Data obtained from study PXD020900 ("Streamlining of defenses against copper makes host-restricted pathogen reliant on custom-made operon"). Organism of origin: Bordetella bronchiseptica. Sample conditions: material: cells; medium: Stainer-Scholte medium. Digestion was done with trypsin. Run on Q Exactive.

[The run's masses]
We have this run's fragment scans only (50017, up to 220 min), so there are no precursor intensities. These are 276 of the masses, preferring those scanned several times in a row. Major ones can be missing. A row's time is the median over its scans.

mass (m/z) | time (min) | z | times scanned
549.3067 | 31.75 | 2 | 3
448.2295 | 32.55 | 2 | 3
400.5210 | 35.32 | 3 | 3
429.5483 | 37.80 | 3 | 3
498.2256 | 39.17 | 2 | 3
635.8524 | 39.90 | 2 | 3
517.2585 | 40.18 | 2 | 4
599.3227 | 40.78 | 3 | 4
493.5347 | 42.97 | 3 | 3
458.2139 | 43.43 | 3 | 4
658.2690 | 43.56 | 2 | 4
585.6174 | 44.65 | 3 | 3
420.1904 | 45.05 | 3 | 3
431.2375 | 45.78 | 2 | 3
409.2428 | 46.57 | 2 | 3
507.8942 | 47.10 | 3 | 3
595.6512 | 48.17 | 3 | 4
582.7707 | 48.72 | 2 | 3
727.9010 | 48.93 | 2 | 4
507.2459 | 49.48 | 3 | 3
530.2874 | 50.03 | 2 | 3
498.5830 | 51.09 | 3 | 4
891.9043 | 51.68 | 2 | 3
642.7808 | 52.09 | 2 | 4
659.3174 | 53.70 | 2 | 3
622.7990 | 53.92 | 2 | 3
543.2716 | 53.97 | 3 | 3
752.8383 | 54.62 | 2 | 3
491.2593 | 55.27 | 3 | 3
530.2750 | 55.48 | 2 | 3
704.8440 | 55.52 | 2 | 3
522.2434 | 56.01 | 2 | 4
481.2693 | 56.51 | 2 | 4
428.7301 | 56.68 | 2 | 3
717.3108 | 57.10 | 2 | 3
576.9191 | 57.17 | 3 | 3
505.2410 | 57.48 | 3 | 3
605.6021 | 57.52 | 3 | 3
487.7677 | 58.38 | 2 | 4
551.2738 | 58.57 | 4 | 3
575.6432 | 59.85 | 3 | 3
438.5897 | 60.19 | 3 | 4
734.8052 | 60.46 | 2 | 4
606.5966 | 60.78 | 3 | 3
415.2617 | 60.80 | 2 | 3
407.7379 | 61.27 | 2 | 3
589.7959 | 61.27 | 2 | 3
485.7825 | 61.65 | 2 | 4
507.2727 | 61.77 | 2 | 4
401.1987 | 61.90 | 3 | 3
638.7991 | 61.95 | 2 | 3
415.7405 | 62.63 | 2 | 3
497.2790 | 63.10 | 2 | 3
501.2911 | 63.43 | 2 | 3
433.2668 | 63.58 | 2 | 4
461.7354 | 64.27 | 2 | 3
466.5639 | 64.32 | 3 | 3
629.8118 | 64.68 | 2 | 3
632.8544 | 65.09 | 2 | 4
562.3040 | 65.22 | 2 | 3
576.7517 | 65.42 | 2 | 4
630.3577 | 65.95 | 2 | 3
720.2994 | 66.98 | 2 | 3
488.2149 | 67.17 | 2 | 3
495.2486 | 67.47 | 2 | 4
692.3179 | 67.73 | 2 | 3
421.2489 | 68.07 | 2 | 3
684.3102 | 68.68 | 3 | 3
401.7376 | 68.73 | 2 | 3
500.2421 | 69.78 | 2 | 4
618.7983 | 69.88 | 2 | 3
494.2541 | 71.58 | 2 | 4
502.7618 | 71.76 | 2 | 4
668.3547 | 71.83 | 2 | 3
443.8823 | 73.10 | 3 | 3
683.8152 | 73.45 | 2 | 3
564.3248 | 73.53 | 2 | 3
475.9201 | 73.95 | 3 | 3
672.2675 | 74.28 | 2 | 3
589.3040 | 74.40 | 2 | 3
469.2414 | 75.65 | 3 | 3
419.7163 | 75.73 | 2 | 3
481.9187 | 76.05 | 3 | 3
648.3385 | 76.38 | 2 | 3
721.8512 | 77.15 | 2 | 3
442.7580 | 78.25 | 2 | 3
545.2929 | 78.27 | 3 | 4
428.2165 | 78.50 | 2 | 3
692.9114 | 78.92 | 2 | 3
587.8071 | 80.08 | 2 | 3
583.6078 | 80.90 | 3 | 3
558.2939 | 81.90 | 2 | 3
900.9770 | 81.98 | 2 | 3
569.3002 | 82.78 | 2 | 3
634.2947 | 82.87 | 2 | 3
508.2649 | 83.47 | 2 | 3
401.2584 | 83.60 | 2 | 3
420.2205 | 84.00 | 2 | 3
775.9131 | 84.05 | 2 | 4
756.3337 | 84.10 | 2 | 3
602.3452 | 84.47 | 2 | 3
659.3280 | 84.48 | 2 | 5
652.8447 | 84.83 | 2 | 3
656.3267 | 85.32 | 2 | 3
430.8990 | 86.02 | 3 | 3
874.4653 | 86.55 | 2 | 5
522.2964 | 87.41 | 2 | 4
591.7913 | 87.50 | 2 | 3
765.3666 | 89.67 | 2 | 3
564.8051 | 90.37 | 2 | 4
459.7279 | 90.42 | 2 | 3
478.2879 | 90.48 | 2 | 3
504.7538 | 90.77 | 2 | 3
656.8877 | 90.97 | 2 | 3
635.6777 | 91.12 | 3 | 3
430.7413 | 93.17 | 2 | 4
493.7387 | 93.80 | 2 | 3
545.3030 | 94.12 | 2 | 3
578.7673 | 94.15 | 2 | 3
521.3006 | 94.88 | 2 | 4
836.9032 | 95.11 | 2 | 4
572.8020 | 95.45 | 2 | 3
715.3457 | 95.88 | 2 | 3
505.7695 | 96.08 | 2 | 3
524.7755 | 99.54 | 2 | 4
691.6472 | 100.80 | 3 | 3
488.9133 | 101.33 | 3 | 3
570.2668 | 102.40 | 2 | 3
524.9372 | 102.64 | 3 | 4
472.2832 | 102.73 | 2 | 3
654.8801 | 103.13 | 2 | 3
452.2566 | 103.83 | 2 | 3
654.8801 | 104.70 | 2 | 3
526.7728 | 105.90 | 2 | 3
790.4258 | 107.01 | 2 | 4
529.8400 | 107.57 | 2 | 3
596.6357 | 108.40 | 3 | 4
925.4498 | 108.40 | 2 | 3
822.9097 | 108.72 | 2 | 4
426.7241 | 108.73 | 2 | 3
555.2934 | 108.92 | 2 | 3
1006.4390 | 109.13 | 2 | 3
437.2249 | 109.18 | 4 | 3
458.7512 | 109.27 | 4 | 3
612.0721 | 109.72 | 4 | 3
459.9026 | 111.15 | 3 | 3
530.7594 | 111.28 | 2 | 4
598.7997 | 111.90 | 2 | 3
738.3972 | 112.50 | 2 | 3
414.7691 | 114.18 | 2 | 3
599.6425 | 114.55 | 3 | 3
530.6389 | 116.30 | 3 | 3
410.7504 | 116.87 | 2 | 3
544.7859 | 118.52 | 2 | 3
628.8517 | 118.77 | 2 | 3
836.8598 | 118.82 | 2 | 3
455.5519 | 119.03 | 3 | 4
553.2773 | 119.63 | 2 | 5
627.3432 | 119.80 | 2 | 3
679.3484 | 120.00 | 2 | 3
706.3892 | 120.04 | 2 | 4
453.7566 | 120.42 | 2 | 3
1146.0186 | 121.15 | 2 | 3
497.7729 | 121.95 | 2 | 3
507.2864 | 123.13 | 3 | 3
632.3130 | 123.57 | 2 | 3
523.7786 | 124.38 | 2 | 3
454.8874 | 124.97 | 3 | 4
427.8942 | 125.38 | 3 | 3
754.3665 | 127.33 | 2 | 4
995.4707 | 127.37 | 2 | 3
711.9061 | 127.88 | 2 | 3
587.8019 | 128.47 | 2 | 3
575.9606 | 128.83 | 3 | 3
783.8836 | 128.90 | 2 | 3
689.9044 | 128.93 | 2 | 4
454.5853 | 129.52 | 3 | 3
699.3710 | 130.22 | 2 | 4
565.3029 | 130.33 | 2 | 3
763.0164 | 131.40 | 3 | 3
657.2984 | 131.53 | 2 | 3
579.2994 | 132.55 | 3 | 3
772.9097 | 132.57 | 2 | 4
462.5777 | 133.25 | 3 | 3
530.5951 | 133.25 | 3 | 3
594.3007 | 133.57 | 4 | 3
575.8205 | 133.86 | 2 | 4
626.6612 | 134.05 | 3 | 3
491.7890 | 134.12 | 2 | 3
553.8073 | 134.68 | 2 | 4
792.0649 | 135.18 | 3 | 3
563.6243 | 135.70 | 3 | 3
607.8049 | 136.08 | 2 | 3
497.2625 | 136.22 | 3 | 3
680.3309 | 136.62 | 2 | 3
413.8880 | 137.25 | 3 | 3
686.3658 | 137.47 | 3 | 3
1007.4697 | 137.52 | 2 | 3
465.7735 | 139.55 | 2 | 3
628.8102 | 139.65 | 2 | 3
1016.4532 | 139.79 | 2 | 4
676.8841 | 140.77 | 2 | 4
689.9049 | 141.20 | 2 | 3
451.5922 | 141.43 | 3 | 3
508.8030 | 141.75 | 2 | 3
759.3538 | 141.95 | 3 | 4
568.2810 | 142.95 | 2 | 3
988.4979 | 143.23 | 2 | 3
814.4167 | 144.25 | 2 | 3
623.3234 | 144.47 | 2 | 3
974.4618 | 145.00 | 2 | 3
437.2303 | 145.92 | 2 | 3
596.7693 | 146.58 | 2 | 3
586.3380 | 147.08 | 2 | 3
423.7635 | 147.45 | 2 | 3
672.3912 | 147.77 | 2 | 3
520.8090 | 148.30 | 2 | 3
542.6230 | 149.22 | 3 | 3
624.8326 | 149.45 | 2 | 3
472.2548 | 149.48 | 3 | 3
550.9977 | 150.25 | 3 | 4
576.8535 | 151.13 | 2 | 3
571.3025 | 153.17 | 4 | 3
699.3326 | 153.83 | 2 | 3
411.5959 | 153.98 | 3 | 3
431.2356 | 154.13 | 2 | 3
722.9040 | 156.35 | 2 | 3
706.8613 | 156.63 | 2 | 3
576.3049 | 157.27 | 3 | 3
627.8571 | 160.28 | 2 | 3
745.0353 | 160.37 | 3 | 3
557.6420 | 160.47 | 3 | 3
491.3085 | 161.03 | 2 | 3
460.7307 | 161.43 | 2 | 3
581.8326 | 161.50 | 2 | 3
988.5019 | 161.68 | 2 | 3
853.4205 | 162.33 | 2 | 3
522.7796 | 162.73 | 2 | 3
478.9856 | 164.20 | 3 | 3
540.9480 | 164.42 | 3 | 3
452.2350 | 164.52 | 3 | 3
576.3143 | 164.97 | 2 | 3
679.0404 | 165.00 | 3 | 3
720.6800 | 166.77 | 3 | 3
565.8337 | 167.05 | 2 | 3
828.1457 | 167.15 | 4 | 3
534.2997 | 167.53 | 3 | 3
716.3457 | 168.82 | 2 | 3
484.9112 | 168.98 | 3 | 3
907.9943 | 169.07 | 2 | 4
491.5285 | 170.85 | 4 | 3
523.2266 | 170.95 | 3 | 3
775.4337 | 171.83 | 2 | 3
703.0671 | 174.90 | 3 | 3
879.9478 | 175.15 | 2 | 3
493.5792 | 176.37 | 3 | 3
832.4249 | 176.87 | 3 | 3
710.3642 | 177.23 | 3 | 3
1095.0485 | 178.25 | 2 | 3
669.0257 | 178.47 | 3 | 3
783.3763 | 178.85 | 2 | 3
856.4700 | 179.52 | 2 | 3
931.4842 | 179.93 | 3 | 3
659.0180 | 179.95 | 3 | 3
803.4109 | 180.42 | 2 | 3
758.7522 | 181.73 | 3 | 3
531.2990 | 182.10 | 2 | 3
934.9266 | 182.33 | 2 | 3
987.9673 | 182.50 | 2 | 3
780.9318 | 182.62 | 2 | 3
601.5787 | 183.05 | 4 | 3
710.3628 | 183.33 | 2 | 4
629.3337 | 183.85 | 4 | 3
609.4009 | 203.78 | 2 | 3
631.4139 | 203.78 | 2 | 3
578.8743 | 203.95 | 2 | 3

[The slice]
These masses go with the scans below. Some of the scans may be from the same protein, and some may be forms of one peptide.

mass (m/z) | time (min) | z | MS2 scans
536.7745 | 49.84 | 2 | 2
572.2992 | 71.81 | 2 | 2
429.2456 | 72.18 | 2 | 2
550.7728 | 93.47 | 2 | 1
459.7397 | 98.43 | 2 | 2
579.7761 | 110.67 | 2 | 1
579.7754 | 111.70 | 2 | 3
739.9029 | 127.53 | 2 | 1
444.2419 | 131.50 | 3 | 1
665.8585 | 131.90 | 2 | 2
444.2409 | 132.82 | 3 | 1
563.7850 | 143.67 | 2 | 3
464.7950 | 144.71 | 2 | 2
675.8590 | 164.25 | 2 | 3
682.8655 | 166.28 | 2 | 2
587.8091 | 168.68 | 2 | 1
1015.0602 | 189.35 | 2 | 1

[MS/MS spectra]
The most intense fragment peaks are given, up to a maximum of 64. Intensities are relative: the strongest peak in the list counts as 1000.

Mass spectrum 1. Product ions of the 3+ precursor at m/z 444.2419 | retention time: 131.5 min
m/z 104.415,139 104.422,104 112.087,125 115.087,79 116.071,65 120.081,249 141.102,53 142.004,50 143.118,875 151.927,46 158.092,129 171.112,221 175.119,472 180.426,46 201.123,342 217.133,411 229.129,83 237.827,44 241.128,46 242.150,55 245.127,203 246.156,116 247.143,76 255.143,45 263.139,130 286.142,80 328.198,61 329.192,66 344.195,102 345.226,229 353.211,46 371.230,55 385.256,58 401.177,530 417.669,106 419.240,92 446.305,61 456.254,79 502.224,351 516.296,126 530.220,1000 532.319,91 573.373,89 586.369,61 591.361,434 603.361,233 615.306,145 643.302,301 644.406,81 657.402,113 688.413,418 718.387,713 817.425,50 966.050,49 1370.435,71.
Assignment: REDEIPFVVAR - confident, 99%
Fragment ions: 530.22 b(4); 401.18 b(3); 175.12 y(1); 591.36 y(5); 688.41 y(6); 502.22 a(4); 643.30 b(5); 120.08 immonium F; 345.23 y(3); 615.31 a(5); 158.09 y(1)-17; 112.09 immonium R-17; 246.16 y(2); 344.20 int(PFV); 229.13 y(2)-17; 328.20 y(3)-17

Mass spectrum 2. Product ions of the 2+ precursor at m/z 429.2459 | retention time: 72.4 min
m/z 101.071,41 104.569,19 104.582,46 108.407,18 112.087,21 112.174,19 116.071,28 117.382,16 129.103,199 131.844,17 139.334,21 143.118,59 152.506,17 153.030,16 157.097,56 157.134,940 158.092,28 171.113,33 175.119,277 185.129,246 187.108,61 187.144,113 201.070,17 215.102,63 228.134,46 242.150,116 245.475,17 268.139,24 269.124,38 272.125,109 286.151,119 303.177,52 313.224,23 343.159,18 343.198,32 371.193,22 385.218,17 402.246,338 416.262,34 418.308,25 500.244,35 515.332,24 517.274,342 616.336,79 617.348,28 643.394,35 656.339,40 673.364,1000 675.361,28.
Assignment: ALGVDVQR - confident, 99%
Fragment ions: 673.36 y(6); 157.13 a(2); 517.27 y(4); 402.25 y(3); 175.12 y(1); 185.13 b(2); 129.10 int(GV-28); 286.15 y(2)-17; 242.15 b(3); 272.13 int(GVD); 616.34 y(5); 215.10 int(VD); 187.11 int(VD-28); 143.12 int(LG-28); 157.10 int(GV); 303.18 y(2); 228.13 int(VQ); 101.07 immonium Q; 656.34 y(6)-17; 500.24 y(4)-17; 171.11 int(LG); 158.09 y(1)-17; 371.19 int(GVDV); 112.09 immonium R-17; 343.16 int(DVQ); 385.22 y(3)-17

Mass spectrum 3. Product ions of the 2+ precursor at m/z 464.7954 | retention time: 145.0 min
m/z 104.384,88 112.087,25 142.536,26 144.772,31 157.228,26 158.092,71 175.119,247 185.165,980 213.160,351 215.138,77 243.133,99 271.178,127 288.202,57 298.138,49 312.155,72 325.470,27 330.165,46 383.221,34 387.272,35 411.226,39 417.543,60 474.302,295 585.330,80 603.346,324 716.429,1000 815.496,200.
Assignment: IVLESVLR - confident, 99%
Fragment ions: 716.43 y(6); 185.17 a(2); 213.16 b(2); 603.35 y(5); 474.30 y(4); 175.12 y(1); 815.50 y(7); 271.18 y(2)-17; 243.13 int(LE); 585.33 y(5)-18; 215.14 int(LE-28); 312.16 int(LES-18); 158.09 y(1)-17; 288.20 y(2); 330.17 int(LES); 387.27 y(3); 112.09 immonium R-17

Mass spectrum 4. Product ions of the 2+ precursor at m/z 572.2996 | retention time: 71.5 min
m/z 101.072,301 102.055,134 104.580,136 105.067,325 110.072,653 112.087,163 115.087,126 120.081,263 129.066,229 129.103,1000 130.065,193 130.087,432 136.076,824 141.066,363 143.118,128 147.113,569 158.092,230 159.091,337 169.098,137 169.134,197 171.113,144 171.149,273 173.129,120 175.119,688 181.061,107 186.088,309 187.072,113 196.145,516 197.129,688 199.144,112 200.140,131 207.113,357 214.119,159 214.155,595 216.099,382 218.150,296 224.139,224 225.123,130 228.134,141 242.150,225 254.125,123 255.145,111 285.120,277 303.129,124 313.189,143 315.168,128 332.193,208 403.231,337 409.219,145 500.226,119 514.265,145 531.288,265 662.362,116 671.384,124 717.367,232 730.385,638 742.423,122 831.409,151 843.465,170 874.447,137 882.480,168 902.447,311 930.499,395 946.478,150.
Assignment: QLANWQANAK - confident, 99%
Fragment ions: 129.10 y(1)-18; 214.16 a(2); 147.11 y(1); 130.09 y(1)-17; 159.09 immonium W; 403.23 y(4); 902.45 y(8); 101.07 a(1); 218.15 y(2); 531.29 y(5); 717.37 y(6); 242.15 b(2); 224.14 b(2)-18; 332.19 y(3); 831.41 y(7); 514.27 y(5)-17; 409.22 b(4)-18; 313.19 b(3); 200.14 y(2)-18; 225.12 b(2)-17; 315.17 y(3)-17; 500.23 int(ANWQ)
Apparently also in the isolation window: SQSIGGLAQER, charge 2, m/z 573.30; its peaks: 175.12 y(1); 216.10 b(2); 303.13 b(3); 730.39 y(7); 843.47 y(8); 930.50 y(9)

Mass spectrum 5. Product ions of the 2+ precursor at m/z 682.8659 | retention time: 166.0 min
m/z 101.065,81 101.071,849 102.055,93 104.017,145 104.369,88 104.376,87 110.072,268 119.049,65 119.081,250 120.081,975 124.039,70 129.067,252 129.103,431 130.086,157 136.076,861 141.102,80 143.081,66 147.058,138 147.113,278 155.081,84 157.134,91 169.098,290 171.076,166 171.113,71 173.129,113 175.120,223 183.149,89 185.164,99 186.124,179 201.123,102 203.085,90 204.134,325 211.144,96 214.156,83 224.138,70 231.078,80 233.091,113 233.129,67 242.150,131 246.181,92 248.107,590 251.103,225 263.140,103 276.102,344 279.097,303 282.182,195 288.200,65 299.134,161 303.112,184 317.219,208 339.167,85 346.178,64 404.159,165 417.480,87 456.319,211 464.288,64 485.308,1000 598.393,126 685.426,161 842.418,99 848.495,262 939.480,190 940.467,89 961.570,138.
Assignment: TC[+71.0371]QLYSLPALGK - leaning, 75%
Fragment ions: 485.31 y(5); 136.08 immonium Y; 101.07 immonium Q; 248.11 a(2); 129.10 y(1)-18; 276.10 b(2); 204.13 y(2); 147.11 y(1); 848.50 y(8); 317.22 y(3); 282.18 int(LPA); 186.12 y(2)-18; 404.16 b(3); 685.43 y(7); 130.09 y(1)-17; 961.57 y(9); 242.15 int(ALG); 598.39 y(6)

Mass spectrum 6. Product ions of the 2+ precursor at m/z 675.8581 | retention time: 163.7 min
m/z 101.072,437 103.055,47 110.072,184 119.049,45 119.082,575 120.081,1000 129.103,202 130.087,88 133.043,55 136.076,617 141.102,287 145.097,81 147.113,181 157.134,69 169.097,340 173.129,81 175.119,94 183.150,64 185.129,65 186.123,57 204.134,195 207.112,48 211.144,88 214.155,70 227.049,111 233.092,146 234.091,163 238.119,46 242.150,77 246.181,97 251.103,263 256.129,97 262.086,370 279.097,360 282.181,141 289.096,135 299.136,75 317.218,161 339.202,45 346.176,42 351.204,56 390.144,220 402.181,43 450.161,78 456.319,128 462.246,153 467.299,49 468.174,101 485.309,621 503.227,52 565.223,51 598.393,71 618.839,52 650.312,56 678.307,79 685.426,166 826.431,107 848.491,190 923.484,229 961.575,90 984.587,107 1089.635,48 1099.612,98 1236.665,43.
Assignment: TC[+57.0215]QLYSLPALGK - confident, 99%
Fragment ions: 485.31 y(5); 136.08 immonium Y; 101.07 immonium Q; 262.09 b(2); 390.14 b(3); 129.10 y(1)-18; 204.13 y(2); 848.49 y(8); 147.11 y(1); 685.43 y(7); 234.09 a(2); 317.22 y(3); 282.18 int(LPA); 961.58 y(9); 130.09 y(1)-17; 242.15 int(ALG); 598.39 y(6); 186.12 y(2)-18; 133.04 immonium C(cam); 503.23 b(4); 1089.64 y(10); 339.20 int(PALG); 402.18 int(C[+57.0215]QL)

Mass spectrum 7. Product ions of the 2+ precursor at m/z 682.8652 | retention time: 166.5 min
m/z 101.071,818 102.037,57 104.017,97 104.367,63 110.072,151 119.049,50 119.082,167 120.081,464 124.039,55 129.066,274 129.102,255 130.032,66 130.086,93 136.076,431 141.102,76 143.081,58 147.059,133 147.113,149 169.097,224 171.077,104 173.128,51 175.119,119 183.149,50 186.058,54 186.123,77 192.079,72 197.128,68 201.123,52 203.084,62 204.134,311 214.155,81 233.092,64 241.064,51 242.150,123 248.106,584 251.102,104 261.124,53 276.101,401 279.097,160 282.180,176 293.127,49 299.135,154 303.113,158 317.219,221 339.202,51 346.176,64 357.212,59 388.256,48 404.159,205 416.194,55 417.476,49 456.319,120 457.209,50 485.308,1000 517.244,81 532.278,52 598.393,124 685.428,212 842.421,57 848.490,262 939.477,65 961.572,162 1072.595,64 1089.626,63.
Against scan 6, this peptide measures about 14.01 Da heavier. The peaks in common include scan 6's y(2), y(3), y(5), y(6), y(7), y(8), y(9) and y(10). Shifted by that mass: scan 6's b(2) to 276.10, b(3) to 404.16, b(4) to 517.24.
Assignment: TC[+71.0371]QLYSLPALGK - leaning, 75%
Fragment ions: 485.31 y(5); 101.07 immonium Q; 248.11 a(2); 136.08 immonium Y; 276.10 b(2); 204.13 y(2); 848.49 y(8); 129.10 y(1)-18; 169.10 int(PA); 317.22 y(3); 685.43 y(7); 404.16 b(3); 282.18 int(LPA); 961.57 y(9); 303.11 int(C[+71.0371]Q); 147.11 y(1); 598.39 y(6); 242.15 int(QL); 251.10 int(YS); 130.09 y(1)-17; 214.16 int(QL-28); 517.24 b(4); 186.12 y(2)-18; 141.10 int(PA-28); 1072.60 y(10)-17; 233.09 int(YS-18); 1089.63 y(10); 416.19 int(C[+71.0371]QL); 201.12 int(SL); 339.20 int(PALG); 173.13 int(SL-28); 388.26 y(4)

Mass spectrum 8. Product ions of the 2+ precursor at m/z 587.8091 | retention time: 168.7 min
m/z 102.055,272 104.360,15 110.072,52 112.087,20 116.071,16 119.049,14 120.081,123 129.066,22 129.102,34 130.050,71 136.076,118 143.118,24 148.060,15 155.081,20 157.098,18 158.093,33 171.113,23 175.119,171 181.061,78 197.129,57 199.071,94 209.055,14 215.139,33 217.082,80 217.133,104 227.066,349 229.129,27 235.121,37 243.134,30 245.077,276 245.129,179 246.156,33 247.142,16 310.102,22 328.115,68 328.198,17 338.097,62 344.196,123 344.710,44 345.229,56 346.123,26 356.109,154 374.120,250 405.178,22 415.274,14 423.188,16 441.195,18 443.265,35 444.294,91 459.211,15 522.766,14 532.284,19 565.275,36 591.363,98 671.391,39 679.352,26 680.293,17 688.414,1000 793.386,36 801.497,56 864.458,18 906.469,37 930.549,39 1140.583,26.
Relative to scan 1, this peptide measures about 156.10 Da lighter. Recurring here: scan 1's y(1), y(2), y(3), y(5) and y(6). Shifted by that mass: scan 1's b(3) to 245.08 (b(2) here), b(4) to 374.12 (b(3) here).
Assignment: EDEIPFVVAR - confident, 99%
Fragment ions: 688.41 y(6); 227.07 b(2)-18; 245.08 b(2); 102.06 a(1); 374.12 b(3); 245.13 int(PF); 175.12 y(1); 356.11 b(3)-18; 344.20 int(PFV); 120.08 immonium F; 217.13 int(PF-28); 591.36 y(5); 444.29 y(4); 217.08 a(2); 801.50 y(7); 345.23 y(3); 344.71 y(6)^2+; 930.55 y(8); 671.39 y(6)-17; 443.27 int(PFVV); 215.14 int(EI-28); 158.09 y(1)-17; 246.16 y(2); 243.13 int(EI); 229.13 y(2)-17; 346.12 a(3); 143.12 int(VA-28); 171.11 int(VA); 112.09 immonium R-17; 328.20 y(3)-17; 247.14 int(FV)
Apparently also in the isolation window: VGLYTSPHLIDFNER, charge 3, m/z 587.64; its peaks: 157.10 b(2); 565.28 y(4); 793.39 y(6); 906.47 y(7); 1140.58 y(9)

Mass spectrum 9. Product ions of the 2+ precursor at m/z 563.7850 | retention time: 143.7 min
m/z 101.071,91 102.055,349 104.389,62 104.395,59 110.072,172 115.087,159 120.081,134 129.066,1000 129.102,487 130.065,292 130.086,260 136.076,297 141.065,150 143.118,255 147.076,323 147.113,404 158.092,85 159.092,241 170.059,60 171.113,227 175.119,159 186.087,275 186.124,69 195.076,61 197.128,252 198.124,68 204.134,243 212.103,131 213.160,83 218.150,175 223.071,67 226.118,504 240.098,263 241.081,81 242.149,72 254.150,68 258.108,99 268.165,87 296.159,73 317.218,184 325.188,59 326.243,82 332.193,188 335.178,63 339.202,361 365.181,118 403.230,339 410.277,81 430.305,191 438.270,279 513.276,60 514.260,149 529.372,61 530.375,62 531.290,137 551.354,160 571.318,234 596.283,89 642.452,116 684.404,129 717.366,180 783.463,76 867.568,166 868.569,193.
Relative to scan 4, the neutral mass is about 17.03 Da lighter. The peaks in common include scan 4's y(1), y(2), y(3), y(4), y(5) and y(6). Moved by the same mass: scan 4's b(3) to 296.16.
Assignment: [-17.0265]-QLANWQANAK - confident, 99%
Fragment ions: 129.10 y(1)-18; 147.11 y(1); 403.23 y(4); 130.09 y(1)-17; 197.13 a(2); 159.09 immonium W; 332.19 y(3); 717.37 y(6); 218.15 y(2); 514.26 y(5)-17; 531.29 y(5); 101.07 immonium Q; 596.28 b(5); 268.17 a(3); 296.16 b(3)
Apparently also in the isolation window: EQPQLVILGK, charge 2, m/z 562.84; its peaks: 204.13 y(2); 258.11 b(2); 317.22 y(3); 430.31 y(4); 529.37 y(5); 642.45 y(6); 867.57 y(8)

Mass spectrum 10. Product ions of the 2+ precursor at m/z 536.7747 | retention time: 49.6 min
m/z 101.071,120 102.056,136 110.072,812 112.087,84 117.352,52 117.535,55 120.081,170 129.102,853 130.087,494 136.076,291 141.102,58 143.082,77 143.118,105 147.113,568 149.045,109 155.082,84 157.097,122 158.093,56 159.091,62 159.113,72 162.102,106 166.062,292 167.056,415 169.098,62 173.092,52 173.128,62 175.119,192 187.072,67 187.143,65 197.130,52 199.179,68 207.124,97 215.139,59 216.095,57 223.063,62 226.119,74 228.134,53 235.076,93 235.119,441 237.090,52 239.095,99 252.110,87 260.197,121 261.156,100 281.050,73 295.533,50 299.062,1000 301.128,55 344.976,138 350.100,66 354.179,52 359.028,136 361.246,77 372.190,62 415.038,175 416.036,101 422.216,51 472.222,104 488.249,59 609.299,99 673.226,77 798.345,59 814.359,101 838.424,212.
Assignment: PHNTFDTLK - confident, 98%
Fragment ions: 129.10 y(1)-18; 110.07 immonium H; 147.11 y(1); 130.09 y(1)-17; 235.12 b(2); 838.42 y(7); 120.08 immonium F; 260.20 y(2); 207.12 a(2); 361.25 y(3); 488.25 y(8)^2+

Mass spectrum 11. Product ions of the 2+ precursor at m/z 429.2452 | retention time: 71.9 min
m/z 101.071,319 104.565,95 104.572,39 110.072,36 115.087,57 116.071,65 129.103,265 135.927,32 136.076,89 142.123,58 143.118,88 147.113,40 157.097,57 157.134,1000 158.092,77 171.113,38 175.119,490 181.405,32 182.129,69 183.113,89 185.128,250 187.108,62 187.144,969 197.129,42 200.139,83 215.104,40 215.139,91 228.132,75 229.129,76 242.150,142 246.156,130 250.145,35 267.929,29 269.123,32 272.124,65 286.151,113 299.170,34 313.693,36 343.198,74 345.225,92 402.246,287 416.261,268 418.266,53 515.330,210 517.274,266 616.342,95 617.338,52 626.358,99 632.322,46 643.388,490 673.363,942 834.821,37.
Same precursor as scan 2. Recurring here: that scan's b(2), b(3), y(1), y(3), y(4), y(5) and y(6).
Assignment: ALGVDVQR - confident, 99%
Fragment ions: 157.13 a(2); 673.36 y(6); 175.12 y(1); 101.07 immonium Q; 402.25 y(3); 517.27 y(4); 129.10 int(GV-28); 185.13 b(2); 242.15 b(3); 286.15 y(2)-17; 616.34 y(5); 143.12 int(LG-28); 200.14 int(VQ-28); 158.09 y(1)-17; 228.13 int(VQ); 272.12 int(GVD); 187.11 int(VD-28); 157.10 int(GV); 215.10 int(VD); 171.11 int(LG)
Apparently also in the isolation window: TIQVAVAR, charge 2, m/z 429.26; its peaks: 215.14 b(2); 246.16 y(2); 343.20 b(3); 345.23 y(3); 416.26 y(4); 515.33 y(5); 643.39 y(6)

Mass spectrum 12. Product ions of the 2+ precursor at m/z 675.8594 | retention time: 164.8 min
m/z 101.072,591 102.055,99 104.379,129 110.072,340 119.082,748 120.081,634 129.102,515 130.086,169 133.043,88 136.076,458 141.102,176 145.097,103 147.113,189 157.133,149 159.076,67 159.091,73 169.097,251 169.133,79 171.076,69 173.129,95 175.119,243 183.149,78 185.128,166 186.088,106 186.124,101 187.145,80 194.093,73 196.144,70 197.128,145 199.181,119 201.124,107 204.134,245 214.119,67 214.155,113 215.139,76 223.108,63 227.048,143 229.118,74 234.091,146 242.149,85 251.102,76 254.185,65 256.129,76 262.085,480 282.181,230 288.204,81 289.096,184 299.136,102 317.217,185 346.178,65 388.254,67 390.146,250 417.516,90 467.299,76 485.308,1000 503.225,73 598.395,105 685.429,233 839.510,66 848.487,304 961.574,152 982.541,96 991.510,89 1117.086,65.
The same precursor as scan 6. The peaks in common include scan 6's y(1), y(2), y(3), y(5), y(6), y(7), y(8) and y(9).
Assignment: TC[+57.0215]QLYSLPALGK - confident, 99%
Fragment ions: 485.31 y(5); 101.07 immonium Q; 129.10 y(1)-18; 262.09 b(2); 136.08 immonium Y; 848.49 y(8); 390.15 b(3); 204.13 y(2); 685.43 y(7); 282.18 int(LPA); 147.11 y(1); 317.22 y(3); 130.09 y(1)-17; 961.57 y(9); 234.09 a(2); 598.40 y(6); 186.12 y(2)-18; 133.04 immonium C(cam); 242.15 int(ALG); 503.23 b(4); 388.25 y(4)

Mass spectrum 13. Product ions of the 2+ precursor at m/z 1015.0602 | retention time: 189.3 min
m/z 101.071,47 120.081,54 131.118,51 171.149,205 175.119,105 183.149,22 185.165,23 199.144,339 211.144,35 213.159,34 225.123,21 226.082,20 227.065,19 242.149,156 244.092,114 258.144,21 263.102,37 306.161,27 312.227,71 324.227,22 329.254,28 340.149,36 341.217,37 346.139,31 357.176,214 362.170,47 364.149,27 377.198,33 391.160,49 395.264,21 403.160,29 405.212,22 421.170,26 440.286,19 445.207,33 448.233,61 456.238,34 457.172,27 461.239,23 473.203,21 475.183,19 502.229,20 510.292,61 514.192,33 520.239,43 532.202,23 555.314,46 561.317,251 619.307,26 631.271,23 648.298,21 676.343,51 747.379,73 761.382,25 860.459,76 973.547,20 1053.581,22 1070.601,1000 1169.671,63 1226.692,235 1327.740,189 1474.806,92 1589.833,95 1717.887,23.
Assignment: VVLQDFTGVPLLADIAAMR - confident, 99%
Fragment ions: 1070.60 y(10); 199.14 b(2); 561.32 y(5); 1226.69 y(12); 357.18 int(LQD); 171.15 a(2); 1327.74 y(13); 242.15 int(LQ); 244.09 int(QD); 175.12 y(1); 1589.83 y(15); 1474.81 y(14); 747.38 y(7); 312.23 b(3); 510.29 int(PLLAD); 448.23 y(4); 120.08 immonium F; 676.34 y(6); 391.16 int(QDF); 101.07 immonium Q; 555.31 b(5); 341.22 int(VLQ); 263.10 int(DF); 211.14 int(PL); 213.16 int(VL); 377.20 y(3); 346.14 int(DFT-18); 364.15 int(DFT); 306.16 y(2); 421.17 int(DFTG); 1717.89 y(16); 185.17 int(VL-28); 183.15 int(PL-28); 324.23 int(PLL); 1053.58 y(10)-17; 405.21 int(FTGV); 395.26 int(PLLA); 258.14 int(TGV); 973.55 y(9); 440.29 b(4)

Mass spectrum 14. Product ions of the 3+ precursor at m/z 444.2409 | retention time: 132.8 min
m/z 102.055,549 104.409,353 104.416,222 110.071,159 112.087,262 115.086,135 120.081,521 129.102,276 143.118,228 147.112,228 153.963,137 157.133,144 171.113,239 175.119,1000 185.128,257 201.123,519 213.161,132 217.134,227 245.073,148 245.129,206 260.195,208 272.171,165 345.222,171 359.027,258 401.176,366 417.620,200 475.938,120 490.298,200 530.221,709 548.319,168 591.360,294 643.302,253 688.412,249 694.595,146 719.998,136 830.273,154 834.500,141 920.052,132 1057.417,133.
The same precursor as scan 1. Shared peaks include that scan's b(3), b(4), b(5), y(1), y(3), y(5) and y(6).
Assignment: REDEIPFVVAR - confident, 99%
Fragment ions: 175.12 y(1); 530.22 b(4); 102.06 immonium E; 120.08 immonium F; 401.18 b(3); 591.36 y(5); 112.09 immonium R-17; 643.30 b(5); 688.41 y(6); 345.22 y(3)

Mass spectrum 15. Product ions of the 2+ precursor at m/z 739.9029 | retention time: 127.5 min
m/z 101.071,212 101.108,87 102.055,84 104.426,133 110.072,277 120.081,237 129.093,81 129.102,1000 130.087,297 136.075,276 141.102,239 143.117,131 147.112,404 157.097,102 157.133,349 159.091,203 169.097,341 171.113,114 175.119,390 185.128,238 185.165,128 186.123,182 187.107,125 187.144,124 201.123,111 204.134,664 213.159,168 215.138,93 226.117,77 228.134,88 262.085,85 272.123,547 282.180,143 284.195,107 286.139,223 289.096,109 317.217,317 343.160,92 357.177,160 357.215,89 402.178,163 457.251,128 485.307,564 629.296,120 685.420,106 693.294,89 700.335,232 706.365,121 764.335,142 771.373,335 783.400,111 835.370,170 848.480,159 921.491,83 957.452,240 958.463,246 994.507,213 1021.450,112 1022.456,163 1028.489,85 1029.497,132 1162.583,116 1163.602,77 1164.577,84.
Relative to scan 12, the neutral mass is about 128.09 Da heavier. The peaks in common include scan 12's y(1), y(2), y(3), y(5), y(7) and y(8).
Assignment: KTC[+57.0215]QLYSLPALGK - confident, 99%
Fragment ions: 129.10 y(1)-18; 204.13 y(2); 485.31 y(5); 147.11 y(1); 317.22 y(3); 130.09 y(1)-17; 136.08 immonium Y; 994.51 b(8); 101.07 immonium Q; 186.12 y(2)-18; 402.18 int(C[+57.0215]QL); 848.48 y(8); 282.18 int(LPA); 187.11 y(2)-17; 1162.58 b(10); 685.42 y(7); 101.11 a(1)
Apparently also in the isolation window: VGDLAWAAGDM[+15.9949]QAR, charge 2, m/z 738.84; its peaks: 157.10 b(2); 175.12 y(1); 272.12 b(3); 693.29 y(6); 764.34 y(7); 835.37 y(8); 1021.45 y(9)

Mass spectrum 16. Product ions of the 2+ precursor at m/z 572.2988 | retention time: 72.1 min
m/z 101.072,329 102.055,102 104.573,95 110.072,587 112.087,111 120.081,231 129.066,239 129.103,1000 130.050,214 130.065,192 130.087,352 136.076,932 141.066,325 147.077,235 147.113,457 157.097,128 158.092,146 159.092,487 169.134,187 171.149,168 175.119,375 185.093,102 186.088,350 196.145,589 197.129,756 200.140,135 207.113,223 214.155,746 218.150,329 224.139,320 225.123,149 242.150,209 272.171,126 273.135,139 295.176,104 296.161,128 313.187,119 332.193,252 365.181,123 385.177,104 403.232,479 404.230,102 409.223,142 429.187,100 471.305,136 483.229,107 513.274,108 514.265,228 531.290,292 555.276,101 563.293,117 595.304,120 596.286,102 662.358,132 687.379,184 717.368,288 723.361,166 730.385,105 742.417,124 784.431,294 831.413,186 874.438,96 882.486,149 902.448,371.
Same precursor as scan 4. Recurring here: scan 4's y(1), y(2), y(3), y(4), y(5), y(6), y(7) and y(8).
Assignment: QLANWQANAK - confident, 99%
Fragment ions: 129.10 y(1)-18; 214.16 a(2); 159.09 immonium W; 403.23 y(4); 147.11 y(1); 902.45 y(8); 130.09 y(1)-17; 186.09 int(AN); 101.07 a(1); 218.15 y(2); 224.14 b(2)-18; 531.29 y(5); 717.37 y(6); 332.19 y(3); 514.27 y(5)-17; 242.15 b(2); 831.41 y(7); 723.36 b(6)-18; 225.12 b(2)-17; 158.09 int(AN-28); 409.22 b(4)-18; 200.14 y(2)-18; 296.16 b(3)-17; 595.30 b(5)-18; 313.19 b(3); 563.29 precursor-18^2+; 295.18 b(3)-18; 596.29 b(5)-17; 429.19 int(NWQ)

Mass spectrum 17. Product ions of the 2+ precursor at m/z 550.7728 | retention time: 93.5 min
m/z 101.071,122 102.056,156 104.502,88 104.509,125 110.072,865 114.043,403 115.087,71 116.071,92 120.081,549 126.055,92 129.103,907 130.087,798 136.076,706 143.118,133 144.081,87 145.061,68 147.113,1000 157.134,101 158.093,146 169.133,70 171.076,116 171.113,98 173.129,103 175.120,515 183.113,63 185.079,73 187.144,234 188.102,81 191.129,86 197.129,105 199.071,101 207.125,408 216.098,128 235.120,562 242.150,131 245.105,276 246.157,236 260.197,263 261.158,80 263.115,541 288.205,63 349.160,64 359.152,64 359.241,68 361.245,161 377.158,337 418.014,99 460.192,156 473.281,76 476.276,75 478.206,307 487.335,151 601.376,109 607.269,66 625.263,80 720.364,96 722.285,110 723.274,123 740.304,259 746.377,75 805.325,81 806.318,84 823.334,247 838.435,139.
Relative to scan 10, this peptide measures about 28.00 Da heavier. Shared peaks include scan 10's y(1), y(2), y(3) and y(7). Moved by the same mass: that scan's b(2) to 263.12.
Assignment: [+27.9949]-PHNTFDTLK - fairly confident, 90%
Fragment ions: 147.11 y(1); 129.10 y(1)-18; 110.07 immonium H; 130.09 y(1)-17; 235.12 a(2); 120.08 immonium F; 263.12 b(2); 377.16 b(3); 478.21 b(4); 245.11 b(2)-18; 260.20 y(2); 740.30 b(6); 823.33 b(7)-18; 361.25 y(3); 460.19 b(4)-18; 838.44 y(7); 216.10 int(NT); 723.27 b(6)-17; 722.29 b(6)-18; 126.06 b(1); 188.10 int(NT-28); 476.28 y(4); 607.27 b(5)-18; 349.16 a(3)

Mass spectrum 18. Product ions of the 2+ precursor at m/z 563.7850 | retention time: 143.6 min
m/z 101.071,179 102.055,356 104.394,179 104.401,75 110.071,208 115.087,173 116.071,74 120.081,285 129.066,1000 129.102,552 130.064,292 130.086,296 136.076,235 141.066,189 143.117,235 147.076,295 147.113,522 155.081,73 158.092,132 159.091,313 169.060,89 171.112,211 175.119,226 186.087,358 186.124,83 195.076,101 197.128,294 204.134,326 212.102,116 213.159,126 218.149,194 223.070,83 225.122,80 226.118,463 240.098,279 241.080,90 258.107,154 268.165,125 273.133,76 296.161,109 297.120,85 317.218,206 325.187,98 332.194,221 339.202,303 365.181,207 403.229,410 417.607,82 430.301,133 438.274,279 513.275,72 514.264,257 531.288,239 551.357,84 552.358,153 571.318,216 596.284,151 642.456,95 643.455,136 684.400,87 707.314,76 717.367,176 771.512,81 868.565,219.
Same precursor as scan 9 and at about the same time. The peaks in common include that scan's b(3), b(5), y(1), y(2), y(3), y(4), y(5) and y(6).
Assignment: [-17.0265]-QLANWQANAK - confident, 99%
Fragment ions: 129.10 y(1)-18; 147.11 y(1); 403.23 y(4); 159.09 immonium W; 130.09 y(1)-17; 197.13 a(2); 514.26 y(5)-17; 531.29 y(5); 332.19 y(3); 218.15 y(2); 101.07 immonium Q; 717.37 y(6); 596.28 b(5); 268.17 a(3); 296.16 b(3); 225.12 b(2); 707.31 b(6)-17

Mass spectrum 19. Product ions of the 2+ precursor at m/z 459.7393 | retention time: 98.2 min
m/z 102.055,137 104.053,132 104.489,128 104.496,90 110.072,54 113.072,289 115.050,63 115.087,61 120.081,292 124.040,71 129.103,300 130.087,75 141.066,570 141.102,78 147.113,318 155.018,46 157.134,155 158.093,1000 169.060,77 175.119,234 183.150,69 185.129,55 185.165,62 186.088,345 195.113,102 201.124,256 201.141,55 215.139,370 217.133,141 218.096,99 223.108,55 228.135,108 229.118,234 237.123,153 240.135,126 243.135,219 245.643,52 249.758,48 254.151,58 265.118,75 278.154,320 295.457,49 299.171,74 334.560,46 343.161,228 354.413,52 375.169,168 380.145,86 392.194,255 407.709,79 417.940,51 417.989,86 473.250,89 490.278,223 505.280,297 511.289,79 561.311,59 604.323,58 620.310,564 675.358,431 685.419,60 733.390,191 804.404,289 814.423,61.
Assignment: NALDLNMK - confident, 99%
Fragment ions: 158.09 a(2); 620.31 y(5); 186.09 b(2); 278.15 y(2); 147.11 y(1); 129.10 y(1)-18; 505.28 y(4); 392.19 y(3); 343.16 int(DLN); 733.39 y(6); 375.17 y(3)-17; 104.05 immonium M; 169.06 b(2)-17; 130.09 y(1)-17; 299.17 b(3)

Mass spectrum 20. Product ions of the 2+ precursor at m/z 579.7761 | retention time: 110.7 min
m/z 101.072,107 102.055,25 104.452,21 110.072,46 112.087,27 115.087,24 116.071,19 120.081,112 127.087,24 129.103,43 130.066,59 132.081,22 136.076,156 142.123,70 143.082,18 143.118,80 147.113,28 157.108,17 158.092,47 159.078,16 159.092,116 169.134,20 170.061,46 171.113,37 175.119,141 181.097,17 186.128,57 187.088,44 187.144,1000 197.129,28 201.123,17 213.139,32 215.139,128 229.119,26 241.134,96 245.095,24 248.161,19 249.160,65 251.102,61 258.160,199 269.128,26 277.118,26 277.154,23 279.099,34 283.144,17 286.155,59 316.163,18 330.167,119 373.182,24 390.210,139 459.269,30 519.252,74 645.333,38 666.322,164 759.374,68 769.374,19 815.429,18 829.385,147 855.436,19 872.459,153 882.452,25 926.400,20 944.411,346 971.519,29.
Assignment: TIDYFEGTGR - confident, 99%
Fragment ions: 187.14 a(2); 944.41 y(8); 666.32 y(6); 136.08 immonium Y; 829.39 y(7); 175.12 y(1); 390.21 y(4); 215.14 b(2); 330.17 b(3); 120.08 immonium F; 519.25 y(5); 251.10 int(DY-28); 158.09 y(1)-17; 279.10 int(DY); 197.13 b(2)-18; 112.09 immonium R-17; 229.12 int(ID); 277.12 int(FE); 102.06 immonium E; 373.18 y(4)-17; 926.40 y(8)-18; 316.16 y(3)-17; 157.11 y(1)-18; 201.12 int(ID-28); 159.08 int(GT)

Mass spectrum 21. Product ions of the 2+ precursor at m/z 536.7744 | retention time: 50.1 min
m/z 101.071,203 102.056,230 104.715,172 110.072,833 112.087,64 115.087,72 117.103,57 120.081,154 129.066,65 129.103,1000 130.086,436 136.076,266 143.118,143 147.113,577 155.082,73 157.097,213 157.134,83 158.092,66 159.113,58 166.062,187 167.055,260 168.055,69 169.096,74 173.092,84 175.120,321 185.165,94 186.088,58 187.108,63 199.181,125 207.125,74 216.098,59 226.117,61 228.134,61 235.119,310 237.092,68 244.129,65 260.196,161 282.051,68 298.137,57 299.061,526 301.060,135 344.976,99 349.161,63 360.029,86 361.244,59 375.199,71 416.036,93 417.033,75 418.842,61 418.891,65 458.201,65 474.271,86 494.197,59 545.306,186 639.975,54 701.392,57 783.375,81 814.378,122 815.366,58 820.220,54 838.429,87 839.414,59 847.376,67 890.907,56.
The same precursor as scan 10. Shared peaks include that scan's b(2), y(1), y(2), y(3) and y(7).
Assignment: PHNTFDTLK - confident, 99%
Fragment ions: 129.10 y(1)-18; 110.07 immonium H; 147.11 y(1); 130.09 y(1)-17; 235.12 b(2); 260.20 y(2); 120.08 immonium F; 838.43 y(7); 207.13 a(2); 349.16 b(3); 361.24 y(3)

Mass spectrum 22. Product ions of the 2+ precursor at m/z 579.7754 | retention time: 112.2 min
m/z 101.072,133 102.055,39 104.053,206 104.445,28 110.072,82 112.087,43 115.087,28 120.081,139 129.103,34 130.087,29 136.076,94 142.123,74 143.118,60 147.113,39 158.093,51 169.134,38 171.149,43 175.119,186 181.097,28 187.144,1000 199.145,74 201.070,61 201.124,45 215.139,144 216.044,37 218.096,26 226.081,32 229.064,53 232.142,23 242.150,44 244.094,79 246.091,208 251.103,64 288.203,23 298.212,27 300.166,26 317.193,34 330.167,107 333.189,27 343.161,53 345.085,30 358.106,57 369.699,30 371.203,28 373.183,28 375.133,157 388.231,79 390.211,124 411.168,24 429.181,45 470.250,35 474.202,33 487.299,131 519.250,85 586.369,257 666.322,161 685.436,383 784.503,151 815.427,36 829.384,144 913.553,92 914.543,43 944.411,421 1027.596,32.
Same precursor as scan 20, but 2 min later. Shared peaks include that scan's b(2), b(3), y(1), y(4), y(5), y(6), y(7) and y(8).
Assignment: TIDYFEGTGR - confident, 99%
Fragment ions: 187.14 a(2); 944.41 y(8); 175.12 y(1); 666.32 y(6); 215.14 b(2); 829.38 y(7); 120.08 immonium F; 390.21 y(4); 330.17 b(3); 136.08 immonium Y; 519.25 y(5); 158.09 y(1)-17; 112.09 immonium R-17; 102.06 immonium E; 373.18 y(4)-17; 333.19 y(3); 232.14 y(2)
Apparently also in the isolation window: MNEVVVVAAAR, charge 2, m/z 579.82; its peaks: 246.09 b(2); 317.19 y(3); 375.13 b(3); 388.23 y(4); 474.20 b(4); 487.30 y(5); 586.37 y(6); 685.44 y(7); 784.50 y(8); 913.55 y(9); 1027.60 y(10)

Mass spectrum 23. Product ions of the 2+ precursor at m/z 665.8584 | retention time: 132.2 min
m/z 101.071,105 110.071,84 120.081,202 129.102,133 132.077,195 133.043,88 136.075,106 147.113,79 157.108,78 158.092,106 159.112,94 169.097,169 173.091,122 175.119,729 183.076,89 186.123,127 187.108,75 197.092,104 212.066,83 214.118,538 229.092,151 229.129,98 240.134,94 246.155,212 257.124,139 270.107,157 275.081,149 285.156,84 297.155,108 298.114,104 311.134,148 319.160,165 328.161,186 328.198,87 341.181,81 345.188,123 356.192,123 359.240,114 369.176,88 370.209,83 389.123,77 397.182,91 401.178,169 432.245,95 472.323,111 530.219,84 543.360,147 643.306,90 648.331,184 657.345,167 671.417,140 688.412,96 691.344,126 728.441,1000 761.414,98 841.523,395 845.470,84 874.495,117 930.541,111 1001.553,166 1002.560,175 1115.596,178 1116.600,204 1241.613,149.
The same neutral mass as scan 14, at another charge. Recurring here: that scan's b(3), b(4), b(5), y(1) and y(6).
Assignment: REDEIPFVVAR - confident, 99%
Fragment ions: 175.12 y(1); 246.16 y(2); 120.08 immonium F; 401.18 b(3); 657.35 precursor-17^2+; 930.54 y(8); 158.09 y(1)-17; 229.13 y(2)-17; 688.41 y(6); 643.31 b(5); 328.20 y(3)-17; 530.22 b(4); 157.11 y(1)-18
Apparently also in the isolation window: VNNC[+57.0215]IGQALLAR, charge 2, m/z 664.86; its peaks: 214.12 b(2); 328.16 b(3); 359.24 y(3); 472.32 y(4); 543.36 y(5); 671.42 y(6); 728.44 y(7); 841.52 y(8); 1001.55 y(9); 1115.60 y(10)

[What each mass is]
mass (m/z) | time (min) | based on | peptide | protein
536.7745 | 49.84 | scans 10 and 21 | PHNTFDTLK | Aconitate hydratase (A0ABR4RDX1)
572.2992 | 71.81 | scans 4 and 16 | QLANWQANAK | Aconitate hydratase (A0ABR4RDX1)
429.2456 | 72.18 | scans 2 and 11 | ALGVDVQR | Aconitate hydratase (A0ABR4RDX1)
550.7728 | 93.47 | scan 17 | [+27.9949]-PHNTFDTLK | Aconitate hydratase (A0ABR4RDX1)
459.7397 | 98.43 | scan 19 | NALDLNMK | Aconitate hydratase (A0ABR4RDX1)
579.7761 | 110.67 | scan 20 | TIDYFEGTGR | Aconitate hydratase (A0ABR4RDX1)
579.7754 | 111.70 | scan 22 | TIDYFEGTGR | Aconitate hydratase (A0ABR4RDX1)
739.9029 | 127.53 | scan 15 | KTC[+57.0215]QLYSLPALGK | Aconitate hydratase (A0ABR4RDX1)
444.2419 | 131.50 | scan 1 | REDEIPFVVAR | Aconitate hydratase (A0ABR4RDX1)
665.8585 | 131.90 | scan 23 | REDEIPFVVAR | Aconitate hydratase (A0ABR4RDX1)
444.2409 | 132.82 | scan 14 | REDEIPFVVAR | Aconitate hydratase (A0ABR4RDX1)
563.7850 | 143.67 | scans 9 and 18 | [-17.0265]-QLANWQANAK | Aconitate hydratase (A0ABR4RDX1)
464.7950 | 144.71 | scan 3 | IVLESVLR | Aconitate hydratase (A0ABR4RDX1)
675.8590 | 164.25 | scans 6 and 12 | TC[+57.0215]QLYSLPALGK | Aconitate hydratase (A0ABR4RDX1)
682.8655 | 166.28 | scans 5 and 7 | TC[+71.0371]QLYSLPALGK (uncertain) | Aconitate hydratase (A0ABR4RDX1), if the peptide is right
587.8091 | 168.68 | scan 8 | EDEIPFVVAR | Aconitate hydratase (A0ABR4RDX1)
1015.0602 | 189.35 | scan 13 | VVLQDFTGVPLLADIAAMR | Aconitate hydratase (A0ABR4RDX1)

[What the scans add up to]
- Scans 1, 2, 3, 4, 6, 8, 9, 10, 11, 12, 13, 14, 15, 16, 17, 18, 19, 20, 21, 22 and 23: 11 peptides of Aconitate hydratase (acnA_2, A0ABR4RDX1). These scans cover residues 2-10, 17-37, 44-51, 65-104, 140-147 and 321-330 of its 901 residues. Scans 5 and 7 may belong here too.